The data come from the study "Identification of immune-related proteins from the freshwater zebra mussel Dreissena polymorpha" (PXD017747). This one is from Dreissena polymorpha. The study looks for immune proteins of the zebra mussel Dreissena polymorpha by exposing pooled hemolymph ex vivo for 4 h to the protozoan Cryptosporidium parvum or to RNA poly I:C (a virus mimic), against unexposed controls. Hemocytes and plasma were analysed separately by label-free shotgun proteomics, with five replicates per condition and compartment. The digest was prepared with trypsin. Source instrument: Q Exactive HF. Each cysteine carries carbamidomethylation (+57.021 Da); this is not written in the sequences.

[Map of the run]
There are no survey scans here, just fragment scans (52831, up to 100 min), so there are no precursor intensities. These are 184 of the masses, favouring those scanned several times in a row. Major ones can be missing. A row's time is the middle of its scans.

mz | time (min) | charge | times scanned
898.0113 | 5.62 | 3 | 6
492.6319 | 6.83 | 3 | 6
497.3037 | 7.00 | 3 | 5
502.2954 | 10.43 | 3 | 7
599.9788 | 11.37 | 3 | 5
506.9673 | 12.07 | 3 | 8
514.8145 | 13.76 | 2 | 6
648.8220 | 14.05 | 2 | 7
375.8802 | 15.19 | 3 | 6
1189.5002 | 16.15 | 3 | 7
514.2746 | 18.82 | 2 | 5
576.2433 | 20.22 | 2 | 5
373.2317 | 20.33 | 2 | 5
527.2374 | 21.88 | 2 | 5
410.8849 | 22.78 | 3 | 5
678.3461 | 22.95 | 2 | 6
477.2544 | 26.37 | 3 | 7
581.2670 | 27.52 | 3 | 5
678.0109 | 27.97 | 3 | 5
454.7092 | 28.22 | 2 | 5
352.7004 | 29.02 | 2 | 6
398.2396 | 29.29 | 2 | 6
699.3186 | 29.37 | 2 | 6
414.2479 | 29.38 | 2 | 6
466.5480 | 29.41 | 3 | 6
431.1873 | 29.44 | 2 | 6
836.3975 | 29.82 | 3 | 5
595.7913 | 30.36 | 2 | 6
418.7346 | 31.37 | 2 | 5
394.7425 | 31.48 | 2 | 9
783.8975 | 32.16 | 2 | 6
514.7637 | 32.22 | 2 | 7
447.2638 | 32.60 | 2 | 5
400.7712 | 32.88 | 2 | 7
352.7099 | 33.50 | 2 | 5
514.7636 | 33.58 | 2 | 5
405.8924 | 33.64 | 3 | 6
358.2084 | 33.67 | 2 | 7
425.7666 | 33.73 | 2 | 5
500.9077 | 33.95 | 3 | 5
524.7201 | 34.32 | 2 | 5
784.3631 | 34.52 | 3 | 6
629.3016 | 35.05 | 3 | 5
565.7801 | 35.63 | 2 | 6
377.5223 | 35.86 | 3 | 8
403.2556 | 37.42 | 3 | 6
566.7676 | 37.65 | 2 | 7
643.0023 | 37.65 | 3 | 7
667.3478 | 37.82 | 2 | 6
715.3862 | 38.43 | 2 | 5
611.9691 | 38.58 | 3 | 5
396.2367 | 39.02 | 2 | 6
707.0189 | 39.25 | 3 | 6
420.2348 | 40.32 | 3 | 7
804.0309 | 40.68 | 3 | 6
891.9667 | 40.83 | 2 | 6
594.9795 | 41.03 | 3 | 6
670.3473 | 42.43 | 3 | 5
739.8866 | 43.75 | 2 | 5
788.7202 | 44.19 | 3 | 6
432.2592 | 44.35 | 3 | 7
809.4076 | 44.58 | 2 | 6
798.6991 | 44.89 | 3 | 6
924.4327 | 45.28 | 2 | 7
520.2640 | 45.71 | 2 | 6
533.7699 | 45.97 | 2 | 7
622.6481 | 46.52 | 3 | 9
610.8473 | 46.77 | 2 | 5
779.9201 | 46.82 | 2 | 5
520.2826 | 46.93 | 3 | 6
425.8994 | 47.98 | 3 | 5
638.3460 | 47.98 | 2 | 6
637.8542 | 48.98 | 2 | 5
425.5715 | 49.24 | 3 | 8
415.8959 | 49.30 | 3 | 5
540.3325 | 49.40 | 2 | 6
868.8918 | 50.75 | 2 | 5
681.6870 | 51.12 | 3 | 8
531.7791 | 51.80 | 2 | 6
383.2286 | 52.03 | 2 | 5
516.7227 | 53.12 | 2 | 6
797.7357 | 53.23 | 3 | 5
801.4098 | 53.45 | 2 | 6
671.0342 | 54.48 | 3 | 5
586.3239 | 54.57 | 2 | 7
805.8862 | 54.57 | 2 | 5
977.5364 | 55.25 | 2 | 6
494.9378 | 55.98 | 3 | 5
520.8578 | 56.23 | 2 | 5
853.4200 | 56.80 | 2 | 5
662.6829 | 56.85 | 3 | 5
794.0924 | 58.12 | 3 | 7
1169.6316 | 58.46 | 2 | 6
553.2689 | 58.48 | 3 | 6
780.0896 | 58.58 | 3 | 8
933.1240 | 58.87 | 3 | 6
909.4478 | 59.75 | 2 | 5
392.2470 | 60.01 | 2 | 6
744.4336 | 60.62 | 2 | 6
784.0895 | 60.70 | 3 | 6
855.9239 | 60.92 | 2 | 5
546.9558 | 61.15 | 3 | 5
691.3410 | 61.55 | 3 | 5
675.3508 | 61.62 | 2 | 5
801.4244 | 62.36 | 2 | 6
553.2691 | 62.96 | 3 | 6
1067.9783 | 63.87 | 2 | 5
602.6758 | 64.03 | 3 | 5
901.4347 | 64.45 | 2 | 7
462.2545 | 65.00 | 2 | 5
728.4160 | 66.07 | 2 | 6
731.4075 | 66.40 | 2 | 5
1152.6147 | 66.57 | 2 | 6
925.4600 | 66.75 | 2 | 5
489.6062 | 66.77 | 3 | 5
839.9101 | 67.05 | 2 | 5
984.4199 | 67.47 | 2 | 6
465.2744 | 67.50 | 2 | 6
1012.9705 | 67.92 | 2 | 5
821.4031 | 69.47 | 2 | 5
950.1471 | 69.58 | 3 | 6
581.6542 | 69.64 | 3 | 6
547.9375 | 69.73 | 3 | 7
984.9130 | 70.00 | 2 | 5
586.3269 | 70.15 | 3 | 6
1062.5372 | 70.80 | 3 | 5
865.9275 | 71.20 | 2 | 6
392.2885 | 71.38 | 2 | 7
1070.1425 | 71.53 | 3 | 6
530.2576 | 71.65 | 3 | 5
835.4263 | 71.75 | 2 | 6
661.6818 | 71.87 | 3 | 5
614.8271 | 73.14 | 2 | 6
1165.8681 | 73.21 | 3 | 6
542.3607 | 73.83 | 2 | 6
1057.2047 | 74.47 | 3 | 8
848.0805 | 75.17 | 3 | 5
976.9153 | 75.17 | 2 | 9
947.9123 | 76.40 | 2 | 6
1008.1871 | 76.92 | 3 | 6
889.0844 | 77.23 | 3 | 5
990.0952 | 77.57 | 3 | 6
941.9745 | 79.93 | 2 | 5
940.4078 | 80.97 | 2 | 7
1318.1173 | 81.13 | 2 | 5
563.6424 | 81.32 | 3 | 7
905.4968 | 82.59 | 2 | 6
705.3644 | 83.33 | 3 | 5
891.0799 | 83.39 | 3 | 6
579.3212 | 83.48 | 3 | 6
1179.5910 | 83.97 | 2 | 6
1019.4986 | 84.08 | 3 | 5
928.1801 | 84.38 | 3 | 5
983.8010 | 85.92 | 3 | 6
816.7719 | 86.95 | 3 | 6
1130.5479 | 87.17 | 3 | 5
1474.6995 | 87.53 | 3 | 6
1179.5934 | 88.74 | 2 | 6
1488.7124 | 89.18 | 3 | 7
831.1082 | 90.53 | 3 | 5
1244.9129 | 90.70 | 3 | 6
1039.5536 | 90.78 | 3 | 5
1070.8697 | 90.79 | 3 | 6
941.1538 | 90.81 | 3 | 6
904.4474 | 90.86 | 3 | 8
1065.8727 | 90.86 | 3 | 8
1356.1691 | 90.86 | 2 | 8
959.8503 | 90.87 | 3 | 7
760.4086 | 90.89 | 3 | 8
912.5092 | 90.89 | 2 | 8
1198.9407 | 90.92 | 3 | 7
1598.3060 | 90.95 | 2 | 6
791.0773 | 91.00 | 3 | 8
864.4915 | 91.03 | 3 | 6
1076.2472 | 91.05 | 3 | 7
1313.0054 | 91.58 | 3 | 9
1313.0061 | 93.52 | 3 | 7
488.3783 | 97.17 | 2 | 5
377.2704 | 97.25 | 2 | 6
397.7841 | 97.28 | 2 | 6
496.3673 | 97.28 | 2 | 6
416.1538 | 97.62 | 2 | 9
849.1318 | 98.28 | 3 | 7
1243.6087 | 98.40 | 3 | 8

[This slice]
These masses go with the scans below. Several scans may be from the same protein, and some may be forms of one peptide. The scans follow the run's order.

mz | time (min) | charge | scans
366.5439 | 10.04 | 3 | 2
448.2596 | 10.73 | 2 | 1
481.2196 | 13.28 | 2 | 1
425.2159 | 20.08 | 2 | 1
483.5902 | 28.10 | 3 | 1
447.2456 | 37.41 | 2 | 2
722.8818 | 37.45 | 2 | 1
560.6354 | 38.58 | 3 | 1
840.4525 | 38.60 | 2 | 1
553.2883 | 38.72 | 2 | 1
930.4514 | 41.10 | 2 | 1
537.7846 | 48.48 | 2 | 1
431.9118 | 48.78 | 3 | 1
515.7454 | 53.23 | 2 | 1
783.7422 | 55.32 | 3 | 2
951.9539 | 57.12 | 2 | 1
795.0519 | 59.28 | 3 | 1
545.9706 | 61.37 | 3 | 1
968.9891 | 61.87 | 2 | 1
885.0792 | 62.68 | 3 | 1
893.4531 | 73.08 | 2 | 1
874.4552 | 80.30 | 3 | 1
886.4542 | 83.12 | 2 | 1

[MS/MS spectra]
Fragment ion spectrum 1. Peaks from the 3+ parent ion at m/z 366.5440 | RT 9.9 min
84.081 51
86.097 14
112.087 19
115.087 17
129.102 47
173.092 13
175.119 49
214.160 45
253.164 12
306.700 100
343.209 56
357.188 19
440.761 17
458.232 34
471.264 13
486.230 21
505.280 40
Shortlist:
1) AERELRPAR 0.95
Source protein: ATP synthase subunit gamma (DPMN_016351, A0A9D4N9K0)
Peaks accounted for: imm L/I 86.097 | imm R-NH3 112.087 | a2 173.092 | y1 175.119 | y5++ 306.700 | y3 343.209 | b3 357.188 | y7-NH3++ 440.761 | b4 486.230 | y8-NH3++ 505.280

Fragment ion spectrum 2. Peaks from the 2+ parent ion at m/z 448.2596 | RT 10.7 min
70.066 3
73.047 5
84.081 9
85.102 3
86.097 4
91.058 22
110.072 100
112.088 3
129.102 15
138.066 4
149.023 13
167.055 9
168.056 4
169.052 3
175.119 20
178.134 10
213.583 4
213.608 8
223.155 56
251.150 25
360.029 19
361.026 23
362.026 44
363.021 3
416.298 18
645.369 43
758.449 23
Shortlist:
1) HINDKLR 0.65
2) other 0.35
Source protein: Amine oxidase domain-containing protein (DPMN_036976, A0A9D4MCL2), if the peptide is right
Peaks accounted for: imm K-NH3 84.081 | imm L/I 86.097 | imm H 110.072 | imm R-NH3 112.088 | y1 175.119 | a2 223.155 | b2 251.150 | y3 416.298 | y5 645.369 | y6 758.449

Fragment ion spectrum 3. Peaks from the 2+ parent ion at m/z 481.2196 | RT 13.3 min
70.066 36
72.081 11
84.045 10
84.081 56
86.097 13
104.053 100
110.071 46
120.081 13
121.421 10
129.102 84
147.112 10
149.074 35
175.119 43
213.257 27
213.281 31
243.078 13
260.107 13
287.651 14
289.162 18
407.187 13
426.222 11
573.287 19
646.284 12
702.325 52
Shortlist:
1) MQEFHNR 0.99
Source protein: Amine oxidase domain-containing protein (DPMN_036976, A0A9D4MCL2)
Peaks accounted for: imm E-H2O 84.045 | imm M 104.053 | imm H 110.071 | imm F 120.081 | y1 175.119 | b2-NH3 243.078 | b2 260.107 | y2 289.162 | y6-NH3++ 407.187 | y3 426.222 | y4 573.287 | y5 702.325

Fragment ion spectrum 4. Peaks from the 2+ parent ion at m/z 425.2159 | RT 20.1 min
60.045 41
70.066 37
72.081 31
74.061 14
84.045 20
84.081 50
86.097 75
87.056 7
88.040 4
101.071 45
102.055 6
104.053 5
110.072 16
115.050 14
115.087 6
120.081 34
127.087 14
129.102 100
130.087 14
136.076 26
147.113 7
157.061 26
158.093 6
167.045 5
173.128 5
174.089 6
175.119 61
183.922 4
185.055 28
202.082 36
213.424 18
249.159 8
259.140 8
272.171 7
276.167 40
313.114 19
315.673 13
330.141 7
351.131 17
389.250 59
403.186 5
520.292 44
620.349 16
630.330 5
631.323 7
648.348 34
Shortlist:
1) SNQMLTR 0.99
Source protein: ATP synthase subunit gamma (DPMN_016351, A0A9D4N9K0)
Peaks accounted for: a1 60.045 | imm T 74.061 | imm Q-NH3 84.045 | imm L/I 86.097 | imm N 87.056 | imm Q 101.071 | imm M 104.053 | y1-NH3 158.093 | a2 174.089 | y1 175.119 | b2-NH3 185.055 | b2 202.082 | y2-NH3 259.140 | y2 276.167 | b3-NH3 313.114 | y5-H2O++ 315.673 | b3 330.141 | y3 389.250 | y4 520.292 | y5-NH3 631.323 | y5 648.348

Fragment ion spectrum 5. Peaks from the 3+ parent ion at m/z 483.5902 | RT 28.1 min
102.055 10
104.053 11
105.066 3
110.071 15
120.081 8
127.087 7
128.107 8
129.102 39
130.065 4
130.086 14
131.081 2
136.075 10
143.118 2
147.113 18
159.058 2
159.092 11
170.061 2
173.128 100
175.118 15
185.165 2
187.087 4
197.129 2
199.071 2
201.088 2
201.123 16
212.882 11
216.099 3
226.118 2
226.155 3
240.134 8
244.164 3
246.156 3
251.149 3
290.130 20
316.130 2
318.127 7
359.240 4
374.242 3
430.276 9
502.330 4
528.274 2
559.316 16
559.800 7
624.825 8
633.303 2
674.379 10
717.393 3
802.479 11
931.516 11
Shortlist:
1) SIMWEKGDKNIK 0.98
Source protein: ATP synthase subunit gamma (DPMN_016351, A0A9D4N9K0)
Peaks accounted for: imm E 102.055 | imm M 104.053 | y1-H2O 129.102 | y1-NH3 130.086 | y1 147.113 | imm W 159.092 | a2 173.128 | b2 201.123 | int MW-CO 290.130 | int WE 316.130 | int MW 318.127 | y3 374.242 | y4 502.330 | y10++ 624.825 | y6 674.379 | y7 802.479 | y8 931.516

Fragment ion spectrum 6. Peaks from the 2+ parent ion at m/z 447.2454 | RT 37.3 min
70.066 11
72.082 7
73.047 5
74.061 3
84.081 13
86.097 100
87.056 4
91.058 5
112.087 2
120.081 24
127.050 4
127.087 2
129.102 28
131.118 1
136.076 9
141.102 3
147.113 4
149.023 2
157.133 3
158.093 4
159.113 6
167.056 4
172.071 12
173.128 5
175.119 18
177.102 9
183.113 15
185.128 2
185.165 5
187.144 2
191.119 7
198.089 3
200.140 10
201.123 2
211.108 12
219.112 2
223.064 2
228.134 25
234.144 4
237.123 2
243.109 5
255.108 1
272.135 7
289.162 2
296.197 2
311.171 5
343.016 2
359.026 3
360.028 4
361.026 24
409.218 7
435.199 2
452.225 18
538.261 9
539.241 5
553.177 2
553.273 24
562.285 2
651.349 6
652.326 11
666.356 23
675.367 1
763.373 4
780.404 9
Shortlist:
1) LNLTYNR 0.99
Source protein: ATP synthase subunit gamma (DPMN_016351, A0A9D4N9K0)
Peaks accounted for: imm T 74.061 | imm L/I 86.097 | imm N 87.056 | imm R-NH3 112.087 | imm Y 136.076 | y1-NH3 158.093 | y1 175.119 | a2 200.140 | b2-NH3 211.108 | b2 228.134 | y2-NH3 272.135 | y2 289.162 | y3-NH3 435.199 | y3 452.225 | y4 553.273 | y5 666.356 | y6-NH3 763.373 | y6 780.404

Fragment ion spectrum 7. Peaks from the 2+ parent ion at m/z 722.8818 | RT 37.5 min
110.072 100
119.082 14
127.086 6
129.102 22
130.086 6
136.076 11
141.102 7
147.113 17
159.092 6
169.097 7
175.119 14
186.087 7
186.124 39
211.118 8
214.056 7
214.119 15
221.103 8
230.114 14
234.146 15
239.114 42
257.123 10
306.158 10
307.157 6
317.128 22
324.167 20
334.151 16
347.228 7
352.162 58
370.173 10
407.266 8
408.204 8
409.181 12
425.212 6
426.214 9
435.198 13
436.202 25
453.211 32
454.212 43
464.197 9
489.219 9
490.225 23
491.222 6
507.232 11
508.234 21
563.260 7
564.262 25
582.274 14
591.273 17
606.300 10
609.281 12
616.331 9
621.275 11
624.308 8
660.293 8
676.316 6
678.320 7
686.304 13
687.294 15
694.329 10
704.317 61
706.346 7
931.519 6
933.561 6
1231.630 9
Shortlist:
1) NVGGWNKDVQLSK 0.99
Source protein: Amine oxidase domain-containing protein (DPMN_036976, A0A9D4MCL2)
Peaks accounted for: y1-H2O 129.102 | y1-NH3 130.086 | y1 147.113 | imm W 159.092 | a2 186.124 | b2 214.119 | y2 234.146 | y3 347.228 | b7-NH3++ 370.173 | b8++ 436.202 | b11++ 606.300 | y11++ 616.331 | y8 931.519 | y11 1231.630

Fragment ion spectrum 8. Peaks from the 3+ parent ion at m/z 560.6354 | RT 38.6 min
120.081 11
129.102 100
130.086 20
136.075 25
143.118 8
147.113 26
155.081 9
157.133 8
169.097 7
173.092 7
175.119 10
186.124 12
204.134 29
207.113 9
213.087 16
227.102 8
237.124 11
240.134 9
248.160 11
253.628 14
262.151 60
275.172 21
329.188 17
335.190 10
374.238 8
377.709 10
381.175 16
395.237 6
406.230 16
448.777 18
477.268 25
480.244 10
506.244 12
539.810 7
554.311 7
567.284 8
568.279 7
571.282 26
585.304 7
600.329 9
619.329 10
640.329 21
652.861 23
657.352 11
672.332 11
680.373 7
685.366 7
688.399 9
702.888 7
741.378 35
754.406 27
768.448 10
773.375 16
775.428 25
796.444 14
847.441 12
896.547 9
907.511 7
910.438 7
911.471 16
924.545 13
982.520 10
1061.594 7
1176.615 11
Shortlist:
1) EKQQAIAGITYAASTK 0.99
Source protein: Amine oxidase domain-containing protein (DPMN_036976, A0A9D4MCL2)
Peaks accounted for: y1-H2O 129.102 | y1-NH3 130.086 | imm Y 136.075 | y1 147.113 | b2-H2O 240.134 | y2 248.160 | y3 335.190 | y4 406.230 | y5 477.268 | b5-H2O 567.284 | b5-NH3 568.279 | b5 585.304 | y6 640.329 | b6-H2O 680.373 | y7 741.378 | y9 911.471 | y10 982.520
Likely co-fragmented peptide: KGQFRPPLPGPEVAGK, charge 3, m/z 559.99; its peaks: b2 186.124 | y2 204.134 | y3 275.172 | y4 374.238 | y7 657.352 | y8 754.406 | b8 924.545 | y11 1061.594

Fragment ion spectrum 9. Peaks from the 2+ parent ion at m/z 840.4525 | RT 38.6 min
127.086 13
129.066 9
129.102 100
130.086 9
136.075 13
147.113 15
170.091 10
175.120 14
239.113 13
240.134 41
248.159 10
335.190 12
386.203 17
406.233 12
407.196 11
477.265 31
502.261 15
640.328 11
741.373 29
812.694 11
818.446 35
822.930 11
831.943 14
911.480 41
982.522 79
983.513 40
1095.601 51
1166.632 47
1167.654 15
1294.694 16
Same neutral mass as scan 8, in a different charge state and at about the same time. Recurring here: that scan's y2, y3, y4, y5, y6, y7, y9 and y10.
Shortlist:
1) EKQQAIAGITYAASTK 0.99
Source protein: Amine oxidase domain-containing protein (DPMN_036976, A0A9D4MCL2)
Peaks accounted for: int AG 129.066 | y1-H2O 129.102 | y1-NH3 130.086 | imm Y 136.075 | y1 147.113 | b2-H2O 240.134 | y2 248.159 | y3 335.190 | b3 386.203 | y4 406.233 | y5 477.265 | y6 640.328 | y7 741.373 | p-NH3++ 831.943 | y9 911.480 | y10 982.522 | y11 1095.601 | y12 1166.632 | y13 1294.694

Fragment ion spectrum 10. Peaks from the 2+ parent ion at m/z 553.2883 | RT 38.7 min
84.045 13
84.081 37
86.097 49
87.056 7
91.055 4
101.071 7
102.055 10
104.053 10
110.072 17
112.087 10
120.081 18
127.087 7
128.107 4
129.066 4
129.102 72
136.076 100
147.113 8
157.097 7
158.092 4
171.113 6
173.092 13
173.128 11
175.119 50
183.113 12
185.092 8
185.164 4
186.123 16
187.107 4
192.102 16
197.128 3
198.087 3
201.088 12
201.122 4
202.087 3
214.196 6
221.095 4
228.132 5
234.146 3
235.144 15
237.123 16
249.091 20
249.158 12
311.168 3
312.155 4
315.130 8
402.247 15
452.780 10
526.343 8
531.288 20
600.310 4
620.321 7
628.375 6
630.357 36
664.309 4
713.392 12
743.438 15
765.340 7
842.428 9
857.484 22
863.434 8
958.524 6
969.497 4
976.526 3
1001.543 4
Shortlist:
1) M(ox)TNIVEGGLR 0.99
Source protein: Amine oxidase domain-containing protein (DPMN_036976, A0A9D4MCL2)
Peaks accounted for: imm E-H2O 84.045 | imm L/I 86.097 | imm N 87.056 | imm E 102.055 | imm M 104.053 | imm R-NH3 112.087 | y1-NH3 158.092 | y1 175.119 | b2-CH4SO 185.092 | a2 221.095 | int GGL 228.132 | b2 249.091 | y4 402.247 | y5 531.288 | y6 630.357 | y7 743.438 | y8 857.484 | y9 958.524

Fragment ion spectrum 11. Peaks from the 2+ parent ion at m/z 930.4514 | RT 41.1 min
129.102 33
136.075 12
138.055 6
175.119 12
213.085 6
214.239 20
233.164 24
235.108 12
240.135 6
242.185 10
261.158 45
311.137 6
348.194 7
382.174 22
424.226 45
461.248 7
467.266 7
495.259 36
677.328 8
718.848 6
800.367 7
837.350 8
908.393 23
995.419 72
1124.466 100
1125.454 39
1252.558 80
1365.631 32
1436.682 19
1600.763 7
Shortlist:
1) IFYALKESACSEQSAR 0.99
Source protein: ATP synthase subunit gamma (DPMN_016351, A0A9D4N9K0)
Peaks accounted for: imm Y 136.075 | y1 175.119 | a2 233.164 | int YA 235.108 | int LK 242.185 | b2 261.158 | int FY 311.137 | int YAL 348.194 | int FYA 382.174 | b3 424.226 | y4 461.248 | a4 467.266 | b4 495.259 | y6 677.328 | y13++ 718.848 | y14++ 800.367 | y7 837.350 | y8 908.393 | y9 995.419 | y10 1124.466 | y11 1252.558 | y12 1365.631 | y13 1436.682

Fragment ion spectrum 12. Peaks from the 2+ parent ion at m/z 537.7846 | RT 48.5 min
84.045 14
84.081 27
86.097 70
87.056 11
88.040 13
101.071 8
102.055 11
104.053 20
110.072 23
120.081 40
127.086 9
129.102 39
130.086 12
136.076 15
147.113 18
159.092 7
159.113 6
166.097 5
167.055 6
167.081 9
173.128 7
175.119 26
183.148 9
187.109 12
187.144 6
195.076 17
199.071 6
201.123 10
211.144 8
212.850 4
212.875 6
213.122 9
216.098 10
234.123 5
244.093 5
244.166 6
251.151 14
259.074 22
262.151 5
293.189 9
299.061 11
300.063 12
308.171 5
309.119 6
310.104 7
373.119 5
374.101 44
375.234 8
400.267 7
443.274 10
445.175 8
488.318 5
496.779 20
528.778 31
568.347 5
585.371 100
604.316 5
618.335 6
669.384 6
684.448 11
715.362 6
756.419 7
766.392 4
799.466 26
Shortlist:
1) QM(ox)DVPLLSR 0.95
2) QM(ox)DVPILSR 0.05
Source protein: Amine oxidase domain-containing protein (DPMN_036976, A0A9D4MCL2)
Peaks accounted for (first sequence): imm Q-NH3 84.045 | imm L/I 86.097 | imm D 88.040 | a1 101.071 | imm M 104.053 | int LS-CO 173.128 | y1 175.119 | int PL-CO 183.148 | int LS 201.123 | int PL 211.144 | b2-NH3 259.074 | y2 262.151 | y5++ 293.189 | b3-H2O 373.119 | b3-NH3 374.101 | y3 375.234 | y4 488.318 | p-H2O++ 528.778 | y5-NH3 568.347 | y5 585.371 | y7 799.466

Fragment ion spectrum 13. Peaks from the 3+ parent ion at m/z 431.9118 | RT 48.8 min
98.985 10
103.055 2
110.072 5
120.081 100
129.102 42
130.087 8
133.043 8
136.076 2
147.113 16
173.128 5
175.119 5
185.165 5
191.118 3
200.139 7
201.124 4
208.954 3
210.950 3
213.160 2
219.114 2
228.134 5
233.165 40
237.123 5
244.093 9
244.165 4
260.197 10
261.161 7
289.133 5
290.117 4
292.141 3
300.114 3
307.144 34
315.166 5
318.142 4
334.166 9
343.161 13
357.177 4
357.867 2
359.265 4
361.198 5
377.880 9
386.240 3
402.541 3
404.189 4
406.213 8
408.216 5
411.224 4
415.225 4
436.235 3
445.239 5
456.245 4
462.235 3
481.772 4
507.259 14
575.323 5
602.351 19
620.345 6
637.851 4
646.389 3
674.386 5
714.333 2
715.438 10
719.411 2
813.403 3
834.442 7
Shortlist:
1) LFAKDVLTVCK 0.99
Source protein: ATP synthase subunit gamma (DPMN_016351, A0A9D4N9K0)
Peaks accounted for: imm F 120.081 | y1-H2O 129.102 | y1-NH3 130.087 | imm C(cam) 133.043 | y1 147.113 | int TV-CO 173.128 | int VL-CO 185.165 | int FA-CO 191.118 | int AK 200.139 | int TV 201.124 | int VL 213.160 | int FA 219.114 | a2 233.165 | b2 261.161 | y2-H2O 289.133 | y2-NH3 290.117 | y2 307.144 | int AKD 315.166 | y3 406.213 | int FAKD 462.235 | y8++ 481.772 | y4 507.259 | b5 575.323 | y5 620.345 | a6 646.389 | b6 674.386 | y6 719.411 | y7 834.442

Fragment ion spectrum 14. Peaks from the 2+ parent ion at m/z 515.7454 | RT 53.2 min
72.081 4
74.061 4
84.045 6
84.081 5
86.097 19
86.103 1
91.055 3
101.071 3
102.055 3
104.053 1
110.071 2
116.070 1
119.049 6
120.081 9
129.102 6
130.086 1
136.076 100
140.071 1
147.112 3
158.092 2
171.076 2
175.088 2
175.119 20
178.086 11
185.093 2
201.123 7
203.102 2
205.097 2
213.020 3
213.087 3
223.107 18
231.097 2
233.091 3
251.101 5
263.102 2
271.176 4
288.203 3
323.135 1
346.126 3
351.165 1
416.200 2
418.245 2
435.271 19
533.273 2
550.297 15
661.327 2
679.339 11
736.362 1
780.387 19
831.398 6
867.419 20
Shortlist:
1) YSTEDFLR 0.99
Source protein: Amine oxidase domain-containing protein (DPMN_036976, A0A9D4MCL2)
Peaks accounted for: imm T 74.061 | imm E-H2O 84.045 | imm L/I 86.097 | imm E 102.055 | imm F 120.081 | imm Y 136.076 | y1-NH3 158.092 | y1 175.119 | int TE-CO 203.102 | int TE-H2O 213.087 | a2 223.107 | int TE 231.097 | b2-H2O 233.091 | b2 251.101 | int DF 263.102 | y2-NH3 271.176 | y2 288.203 | int TED 346.126 | y3-NH3 418.245 | y3 435.271 | y4-NH3 533.273 | y4 550.297 | y5-H2O 661.327 | y5 679.339 | y6 780.387 | y7 867.419

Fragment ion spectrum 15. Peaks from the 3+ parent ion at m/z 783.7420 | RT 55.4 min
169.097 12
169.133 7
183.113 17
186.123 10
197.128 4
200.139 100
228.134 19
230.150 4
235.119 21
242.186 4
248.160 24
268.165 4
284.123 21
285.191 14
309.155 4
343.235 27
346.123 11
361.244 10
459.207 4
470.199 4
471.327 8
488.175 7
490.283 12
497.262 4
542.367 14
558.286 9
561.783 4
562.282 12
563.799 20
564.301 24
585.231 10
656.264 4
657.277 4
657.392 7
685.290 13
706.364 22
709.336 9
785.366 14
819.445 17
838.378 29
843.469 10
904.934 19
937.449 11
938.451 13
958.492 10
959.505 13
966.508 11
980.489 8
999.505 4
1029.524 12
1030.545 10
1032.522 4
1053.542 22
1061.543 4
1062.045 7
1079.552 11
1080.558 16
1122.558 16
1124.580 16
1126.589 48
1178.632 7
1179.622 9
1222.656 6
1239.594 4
Shortlist:
1) NIGKKPPNFNDASFISEEITK 0.99
Source protein: ATP synthase subunit gamma (DPMN_016351, A0A9D4N9K0)
Peaks accounted for: a2 200.139 | b2 228.134 | y2-H2O 230.150 | y2 248.160 | int PPN 309.155 | y3-H2O 343.235 | int SEE 346.123 | y3 361.244 | int ISEE 459.207 | y4 490.283 | int PPNFND 685.290 | y6 706.364 | y7 819.445 | y16++ 904.934 | y8 966.508 | y9 1053.542 | y19++ 1061.543 | y19++ isotope 1062.045 | y10 1124.580 | y11 1239.594

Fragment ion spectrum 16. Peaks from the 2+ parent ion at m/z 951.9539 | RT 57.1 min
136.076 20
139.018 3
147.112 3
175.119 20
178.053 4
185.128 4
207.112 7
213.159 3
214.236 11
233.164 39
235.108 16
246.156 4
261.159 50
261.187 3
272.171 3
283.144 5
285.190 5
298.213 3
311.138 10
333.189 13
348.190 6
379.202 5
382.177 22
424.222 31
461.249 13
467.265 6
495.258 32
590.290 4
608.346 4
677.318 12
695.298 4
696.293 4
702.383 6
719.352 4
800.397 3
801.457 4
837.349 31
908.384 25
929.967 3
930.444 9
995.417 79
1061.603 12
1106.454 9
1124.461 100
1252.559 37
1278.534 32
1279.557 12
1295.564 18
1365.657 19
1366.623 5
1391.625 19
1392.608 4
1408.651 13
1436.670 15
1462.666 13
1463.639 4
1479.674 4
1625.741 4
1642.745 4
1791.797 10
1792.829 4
Compared with scan 11, this peptide measures about 43.00 Da heavier. Shared peaks include that scan's b4, y1, y4, y6, y7, y8, y9 and y10. Moved by the same mass: scan 11's y11 to 1295.564, y12 to 1408.651, y13 to 1479.674.
Shortlist:
1) IFYALK(carb)ESACSEQSAR 0.90
Source protein: ATP synthase subunit gamma (DPMN_016351, A0A9D4N9K0)
Peaks accounted for: imm Y 136.076 | y1 175.119 | int AL 185.128 | int YA-CO 207.112 | a2 233.164 | int YA 235.108 | y2 246.156 | b2 261.159 | int FY-CO 283.144 | int LK(carb) 285.190 | int FY 311.138 | y3 333.189 | int YAL 348.190 | int FYA 382.177 | b3 424.222 | y4 461.249 | a4 467.265 | b4 495.258 | y5 590.290 | b5 608.346 | y6 677.318 | y7 837.349 | y8 908.384 | y9 995.417 | y10-H2O 1106.454 | y10 1124.461 | y11-NH3 1278.534 | y11 1295.564 | y12-NH3 1391.625 | y12 1408.651 | y13-NH3 1462.666 | y13 1479.674 | y14 1642.745

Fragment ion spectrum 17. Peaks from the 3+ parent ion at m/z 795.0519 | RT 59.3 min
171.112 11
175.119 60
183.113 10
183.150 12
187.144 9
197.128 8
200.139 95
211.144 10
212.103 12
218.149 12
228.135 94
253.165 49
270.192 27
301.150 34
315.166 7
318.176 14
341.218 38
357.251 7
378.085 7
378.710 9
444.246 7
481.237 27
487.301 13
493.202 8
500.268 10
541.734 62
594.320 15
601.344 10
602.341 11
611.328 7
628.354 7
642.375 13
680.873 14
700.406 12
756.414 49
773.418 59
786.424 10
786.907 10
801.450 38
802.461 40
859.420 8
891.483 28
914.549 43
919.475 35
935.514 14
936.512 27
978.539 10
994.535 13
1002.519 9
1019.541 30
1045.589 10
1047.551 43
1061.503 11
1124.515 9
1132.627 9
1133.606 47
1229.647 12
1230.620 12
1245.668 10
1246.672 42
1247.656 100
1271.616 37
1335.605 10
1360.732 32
Shortlist:
1) LRPFQNYQPNGYM(ox)YLYGNK via the M+1 peak 0.98
Source protein: Amine oxidase domain-containing protein (DPMN_036976, A0A9D4MCL2)
Peaks accounted for: b3-H2O++ 175.119 | b2-NH3 253.165 | b2 270.192 | y3-NH3 301.150 | y3 318.176 | b6++ 378.710 | y4 481.237 | y5 594.320 | b5 642.375 | b6 756.414 | a7 891.483 | b7 919.475 | a8 1019.541 | b8 1047.551 | b17++ 1061.503 | y9 1124.515 | y11 1335.605

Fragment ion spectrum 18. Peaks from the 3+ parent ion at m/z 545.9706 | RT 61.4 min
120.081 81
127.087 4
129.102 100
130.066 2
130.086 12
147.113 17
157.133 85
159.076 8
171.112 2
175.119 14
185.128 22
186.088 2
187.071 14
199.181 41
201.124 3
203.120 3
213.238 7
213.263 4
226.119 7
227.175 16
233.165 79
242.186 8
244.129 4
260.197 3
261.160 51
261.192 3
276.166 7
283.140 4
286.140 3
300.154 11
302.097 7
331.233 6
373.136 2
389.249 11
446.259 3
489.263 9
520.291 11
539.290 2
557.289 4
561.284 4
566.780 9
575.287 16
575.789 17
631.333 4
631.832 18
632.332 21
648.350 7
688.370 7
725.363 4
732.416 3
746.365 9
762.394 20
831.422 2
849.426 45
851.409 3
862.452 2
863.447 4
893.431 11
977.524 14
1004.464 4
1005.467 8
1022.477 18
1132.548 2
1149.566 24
Relative to scan 4, this peptide measures about 786.47 Da heavier. Shared peaks include that scan's y1, y2, y3, y4 and y5.
Shortlist:
1) LFLIGDKSNQMLTR 0.99
Source protein: ATP synthase subunit gamma (DPMN_016351, A0A9D4N9K0)
Peaks accounted for: imm F 120.081 | int IG 171.112 | y1 175.119 | int LI-CO 199.181 | int LI 227.175 | a2 233.165 | int DK 244.129 | b2 261.160 | y2 276.166 | int IGD 286.140 | y3 389.249 | y8++ 489.263 | y4 520.291 | y10++ 575.287 | y10++ isotope 575.789 | y11++ 631.832 | y11++ isotope 632.332 | y5 648.350 | y12++ 688.370 | y6 762.394 | y7 849.426 | y8 977.524 | y10-NH3 1132.548 | y10 1149.566
Likely co-fragmented peptide: ALDALKEFNADDAIK, charge 3, m/z 545.29; its peaks: y1 147.113 | b2 185.128 | y2 260.197 | b3 300.154 | y3 331.233 | y4 446.259 | y5 561.284 | y7 746.365 | y8 893.431 | y9 1022.477

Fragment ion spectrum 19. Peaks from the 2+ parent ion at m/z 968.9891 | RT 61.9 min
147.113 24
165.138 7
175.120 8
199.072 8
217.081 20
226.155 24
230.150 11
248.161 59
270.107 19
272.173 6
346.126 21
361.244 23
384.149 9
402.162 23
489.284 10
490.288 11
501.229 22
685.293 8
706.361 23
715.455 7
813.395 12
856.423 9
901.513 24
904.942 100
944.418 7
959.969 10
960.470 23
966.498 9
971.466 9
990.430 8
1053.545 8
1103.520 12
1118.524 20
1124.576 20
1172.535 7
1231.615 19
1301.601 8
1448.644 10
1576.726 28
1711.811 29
Relative to scan 15, the neutral mass is about 412.24 Da lighter. Recurring here: scan 15's y2, y3, y4, y6, y9, y10 and y16++.
Shortlist:
1) KPPNFNDASFISEEITK 0.99
Source protein: ATP synthase subunit gamma (DPMN_016351, A0A9D4N9K0)
Peaks accounted for: y1 147.113 | int SE-H2O 199.072 | int SE 217.081 | b2 226.155 | y2-H2O 230.150 | y2 248.161 | int SEE 346.126 | y3 361.244 | y4 490.288 | int PPNFND 685.293 | y6 706.361 | b7 813.395 | y15++ 856.423 | y16++ 904.942 | p-H2O++ 959.969 | p-NH3++ 960.470 | b9 971.466 | y9 1053.545 | b10 1118.524 | y10 1124.576 | b11 1231.615 | b12-NH3 1301.601 | b14 1576.726 | y15 1711.811

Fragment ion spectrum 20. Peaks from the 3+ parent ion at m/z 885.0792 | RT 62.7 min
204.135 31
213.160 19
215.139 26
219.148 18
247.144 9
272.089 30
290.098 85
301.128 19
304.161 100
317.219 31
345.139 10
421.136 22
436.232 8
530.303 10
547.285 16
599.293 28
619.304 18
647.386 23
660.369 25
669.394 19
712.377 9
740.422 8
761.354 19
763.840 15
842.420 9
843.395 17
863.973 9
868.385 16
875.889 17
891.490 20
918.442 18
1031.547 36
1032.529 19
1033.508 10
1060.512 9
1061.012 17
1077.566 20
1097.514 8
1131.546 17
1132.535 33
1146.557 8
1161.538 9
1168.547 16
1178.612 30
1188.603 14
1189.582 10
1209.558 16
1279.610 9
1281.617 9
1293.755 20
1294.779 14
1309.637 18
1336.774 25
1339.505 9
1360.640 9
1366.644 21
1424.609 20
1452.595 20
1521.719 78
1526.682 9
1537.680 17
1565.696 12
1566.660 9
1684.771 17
Shortlist:
1) SSDMIGQLHYPDYDGSNILKDER 0.99
Source protein: Amine oxidase domain-containing protein (DPMN_036976, A0A9D4MCL2)
Peaks accounted for: b3-H2O 272.089 | b3 290.098 | y2 304.161 | b4 421.136 | int GQLH 436.232 | y4 547.285 | y5 660.369 | y13++ 761.354 | y9 1031.547 | y18++ 1060.512 | y18++ isotope 1061.012 | y10 1146.557 | y11 1309.637 | y13 1521.719 | y14 1684.771

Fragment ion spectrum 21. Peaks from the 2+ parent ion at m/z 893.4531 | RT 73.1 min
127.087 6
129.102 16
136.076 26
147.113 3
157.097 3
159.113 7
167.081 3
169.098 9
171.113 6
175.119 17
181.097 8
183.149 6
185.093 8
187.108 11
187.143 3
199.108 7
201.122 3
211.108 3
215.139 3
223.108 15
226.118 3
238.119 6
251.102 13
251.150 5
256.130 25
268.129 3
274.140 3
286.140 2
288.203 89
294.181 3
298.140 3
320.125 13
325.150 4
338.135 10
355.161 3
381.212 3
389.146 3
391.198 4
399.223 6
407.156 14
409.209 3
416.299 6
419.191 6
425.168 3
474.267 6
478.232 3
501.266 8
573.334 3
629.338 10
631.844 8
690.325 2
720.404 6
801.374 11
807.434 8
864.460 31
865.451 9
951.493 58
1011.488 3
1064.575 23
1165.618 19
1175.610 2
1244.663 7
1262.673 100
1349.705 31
Shortlist:
1) VSSYSPTLSGSFVADLR 0.99
Source protein: Amine oxidase domain-containing protein (DPMN_036976, A0A9D4MCL2)
Peaks accounted for: imm Y 136.076 | int SP-CO 157.097 | a2 159.113 | int SP-H2O 167.081 | b2-H2O 169.098 | int VA 171.113 | y1 175.119 | int PT-H2O 181.097 | int SP 185.093 | b2 187.108 | int TL-CO 187.143 | int PT 199.108 | int LS 201.122 | int TL 215.139 | int SY-CO 223.108 | int SY 251.102 | b3-H2O 256.130 | int SPT-H2O 268.129 | b3 274.140 | int SPT 286.140 | y2 288.203 | int SSY-H2O 320.125 | int SSY 338.135 | int GSFV 391.198 | int SPTL 399.223 | b4-H2O 419.191 | int SSYS 425.168 | y4 474.267 | y5 573.334 | y12++ 631.844 | y6 720.404 | y7 807.434 | y8 864.460 | y9 951.493 | y10 1064.575 | y11 1165.618 | y12-H2O 1244.663 | y12 1262.673 | y13 1349.705

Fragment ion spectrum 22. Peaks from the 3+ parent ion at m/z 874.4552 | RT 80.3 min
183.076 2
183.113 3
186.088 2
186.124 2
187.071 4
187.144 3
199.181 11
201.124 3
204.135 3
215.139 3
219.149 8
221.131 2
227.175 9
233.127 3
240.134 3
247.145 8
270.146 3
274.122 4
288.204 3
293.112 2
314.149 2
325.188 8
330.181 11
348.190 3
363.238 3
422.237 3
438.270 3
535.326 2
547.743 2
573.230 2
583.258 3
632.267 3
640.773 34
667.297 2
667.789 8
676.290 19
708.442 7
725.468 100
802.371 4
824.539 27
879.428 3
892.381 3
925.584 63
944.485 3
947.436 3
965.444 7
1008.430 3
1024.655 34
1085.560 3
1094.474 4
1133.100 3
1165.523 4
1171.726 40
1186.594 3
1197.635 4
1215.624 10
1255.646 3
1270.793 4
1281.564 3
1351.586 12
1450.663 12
Shortlist:
1) ASGQNDKTYEADAVFVTVPLNILR 0.99
Source protein: Amine oxidase domain-containing protein (DPMN_036976, A0A9D4MCL2)
Peaks accounted for: int VT-H2O 183.113 | int GQ 186.088 | int AD 187.071 | int IL-CO 199.181 | int VT 201.124 | int VF-CO 219.149 | int IL 227.175 | int VF 247.145 | y2 288.204 | int YE 293.112 | int PLN 325.188 | int FVT-H2O 330.181 | int FVT 348.190 | y6++ 363.238 | int PLNI 438.270 | b10++ 547.743 | b6 573.230 | b11++ 583.258 | b12-NH3++ 632.267 | b12++ 640.773 | b13-H2O++ 667.297 | b13++ 676.290 | y6-NH3 708.442 | y6 725.468 | b8 802.371 | y7 824.539 | y8 925.584 | b9-H2O 947.436 | b9 965.444 | y9 1024.655 | b10 1094.474 | b11 1165.523 | y10 1171.726 | b23-NH3++ 1215.624 | y11 1270.793 | b13 1351.586 | b14 1450.663

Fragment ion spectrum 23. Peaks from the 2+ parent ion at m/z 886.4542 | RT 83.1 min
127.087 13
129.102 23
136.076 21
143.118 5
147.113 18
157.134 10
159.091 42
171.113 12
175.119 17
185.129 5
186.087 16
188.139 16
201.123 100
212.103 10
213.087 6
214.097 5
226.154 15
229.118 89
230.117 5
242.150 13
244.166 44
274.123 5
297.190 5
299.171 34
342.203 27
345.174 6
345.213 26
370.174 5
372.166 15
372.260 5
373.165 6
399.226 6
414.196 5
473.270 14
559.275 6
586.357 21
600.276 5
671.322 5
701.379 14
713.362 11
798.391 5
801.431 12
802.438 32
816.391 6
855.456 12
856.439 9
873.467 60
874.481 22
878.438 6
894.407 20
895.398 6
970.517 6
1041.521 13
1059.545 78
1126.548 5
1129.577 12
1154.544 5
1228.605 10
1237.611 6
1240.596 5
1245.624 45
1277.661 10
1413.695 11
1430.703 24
Shortlist:
1) DIIGQWWATDLQTPK 0.99
Source protein: Amine oxidase domain-containing protein (DPMN_036976, A0A9D4MCL2)
Peaks accounted for: y1-H2O 129.102 | int IG-CO 143.118 | y1 147.113 | imm W 159.091 | int IG 171.113 | int GQ 186.087 | a2 201.123 | y2-H2O 226.154 | b2 229.118 | int LQ 242.150 | y2 244.166 | int IGQ 299.171 | b3 342.203 | y3 345.213 | int GQW 372.166 | int WW 373.165 | b4 399.226 | y4 473.270 | y5 586.357 | y6 701.379 | b6 713.362 | y8-H2O 855.456 | y8-NH3 856.439 | y8 873.467 | y9 1059.545 | y10-NH3 1228.605 | y10 1245.624 | y12 1430.703

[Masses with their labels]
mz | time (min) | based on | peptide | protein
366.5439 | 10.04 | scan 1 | AERELRPAR | ATP synthase subunit gamma (A0A9D4N9K0)
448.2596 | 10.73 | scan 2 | HINDKLR (uncertain) | Amine oxidase domain-containing protein (A0A9D4MCL2), if the peptide is right
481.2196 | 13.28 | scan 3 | MQEFHNR | Amine oxidase domain-containing protein (A0A9D4MCL2)
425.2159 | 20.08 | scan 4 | SNQMLTR | ATP synthase subunit gamma (A0A9D4N9K0)
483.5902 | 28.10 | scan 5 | SIMWEKGDKNIK | ATP synthase subunit gamma (A0A9D4N9K0)
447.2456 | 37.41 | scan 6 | LNLTYNR | ATP synthase subunit gamma (A0A9D4N9K0)
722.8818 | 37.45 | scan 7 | NVGGWNKDVQLSK | Amine oxidase domain-containing protein (A0A9D4MCL2)
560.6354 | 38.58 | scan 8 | EKQQAIAGITYAASTK | Amine oxidase domain-containing protein (A0A9D4MCL2)
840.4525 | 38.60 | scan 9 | EKQQAIAGITYAASTK | Amine oxidase domain-containing protein (A0A9D4MCL2)
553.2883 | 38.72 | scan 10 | M(ox)TNIVEGGLR | Amine oxidase domain-containing protein (A0A9D4MCL2)
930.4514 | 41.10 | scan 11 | IFYALKESACSEQSAR | ATP synthase subunit gamma (A0A9D4N9K0)
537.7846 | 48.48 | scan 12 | QM(ox)DVPLLSR | Amine oxidase domain-containing protein (A0A9D4MCL2)
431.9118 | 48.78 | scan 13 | LFAKDVLTVCK | ATP synthase subunit gamma (A0A9D4N9K0)
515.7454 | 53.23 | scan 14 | YSTEDFLR | Amine oxidase domain-containing protein (A0A9D4MCL2)
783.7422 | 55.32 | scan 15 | NIGKKPPNFNDASFISEEITK | ATP synthase subunit gamma (A0A9D4N9K0)
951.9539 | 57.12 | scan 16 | IFYALK(carb)ESACSEQSAR | ATP synthase subunit gamma (A0A9D4N9K0)
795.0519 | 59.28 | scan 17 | LRPFQNYQPNGYM(ox)YLYGNK via the M+1 peak | Amine oxidase domain-containing protein (A0A9D4MCL2)
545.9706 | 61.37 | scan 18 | LFLIGDKSNQMLTR | ATP synthase subunit gamma (A0A9D4N9K0)
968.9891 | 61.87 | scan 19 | KPPNFNDASFISEEITK | ATP synthase subunit gamma (A0A9D4N9K0)
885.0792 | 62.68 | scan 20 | SSDMIGQLHYPDYDGSNILKDER | Amine oxidase domain-containing protein (A0A9D4MCL2)
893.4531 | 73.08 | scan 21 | VSSYSPTLSGSFVADLR | Amine oxidase domain-containing protein (A0A9D4MCL2)
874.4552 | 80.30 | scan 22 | ASGQNDKTYEADAVFVTVPLNILR | Amine oxidase domain-containing protein (A0A9D4MCL2)
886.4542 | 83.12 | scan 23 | DIIGQWWATDLQTPK | Amine oxidase domain-containing protein (A0A9D4MCL2)

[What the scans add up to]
- Scans 1, 4, 5, 6, 11, 13, 15, 16, 18 and 19: 9 peptides of ATP synthase subunit gamma (DPMN_016351, A0A9D4N9K0). These scans cover residues 53-61, 110-167, 230-245 and 263-269 of its 289 residues.
- Scans 3, 7, 8, 9, 10, 12, 14, 17, 20, 21, 22 and 23: 11 peptides of Amine oxidase domain-containing protein (DPMN_036976, A0A9D4MCL2). These scans cover residues 52-61, 162-180, 183-189, 252-259, 284-315, 329-341, 369-417 and 439-461 of its 584 residues. Scan 2 may belong here too.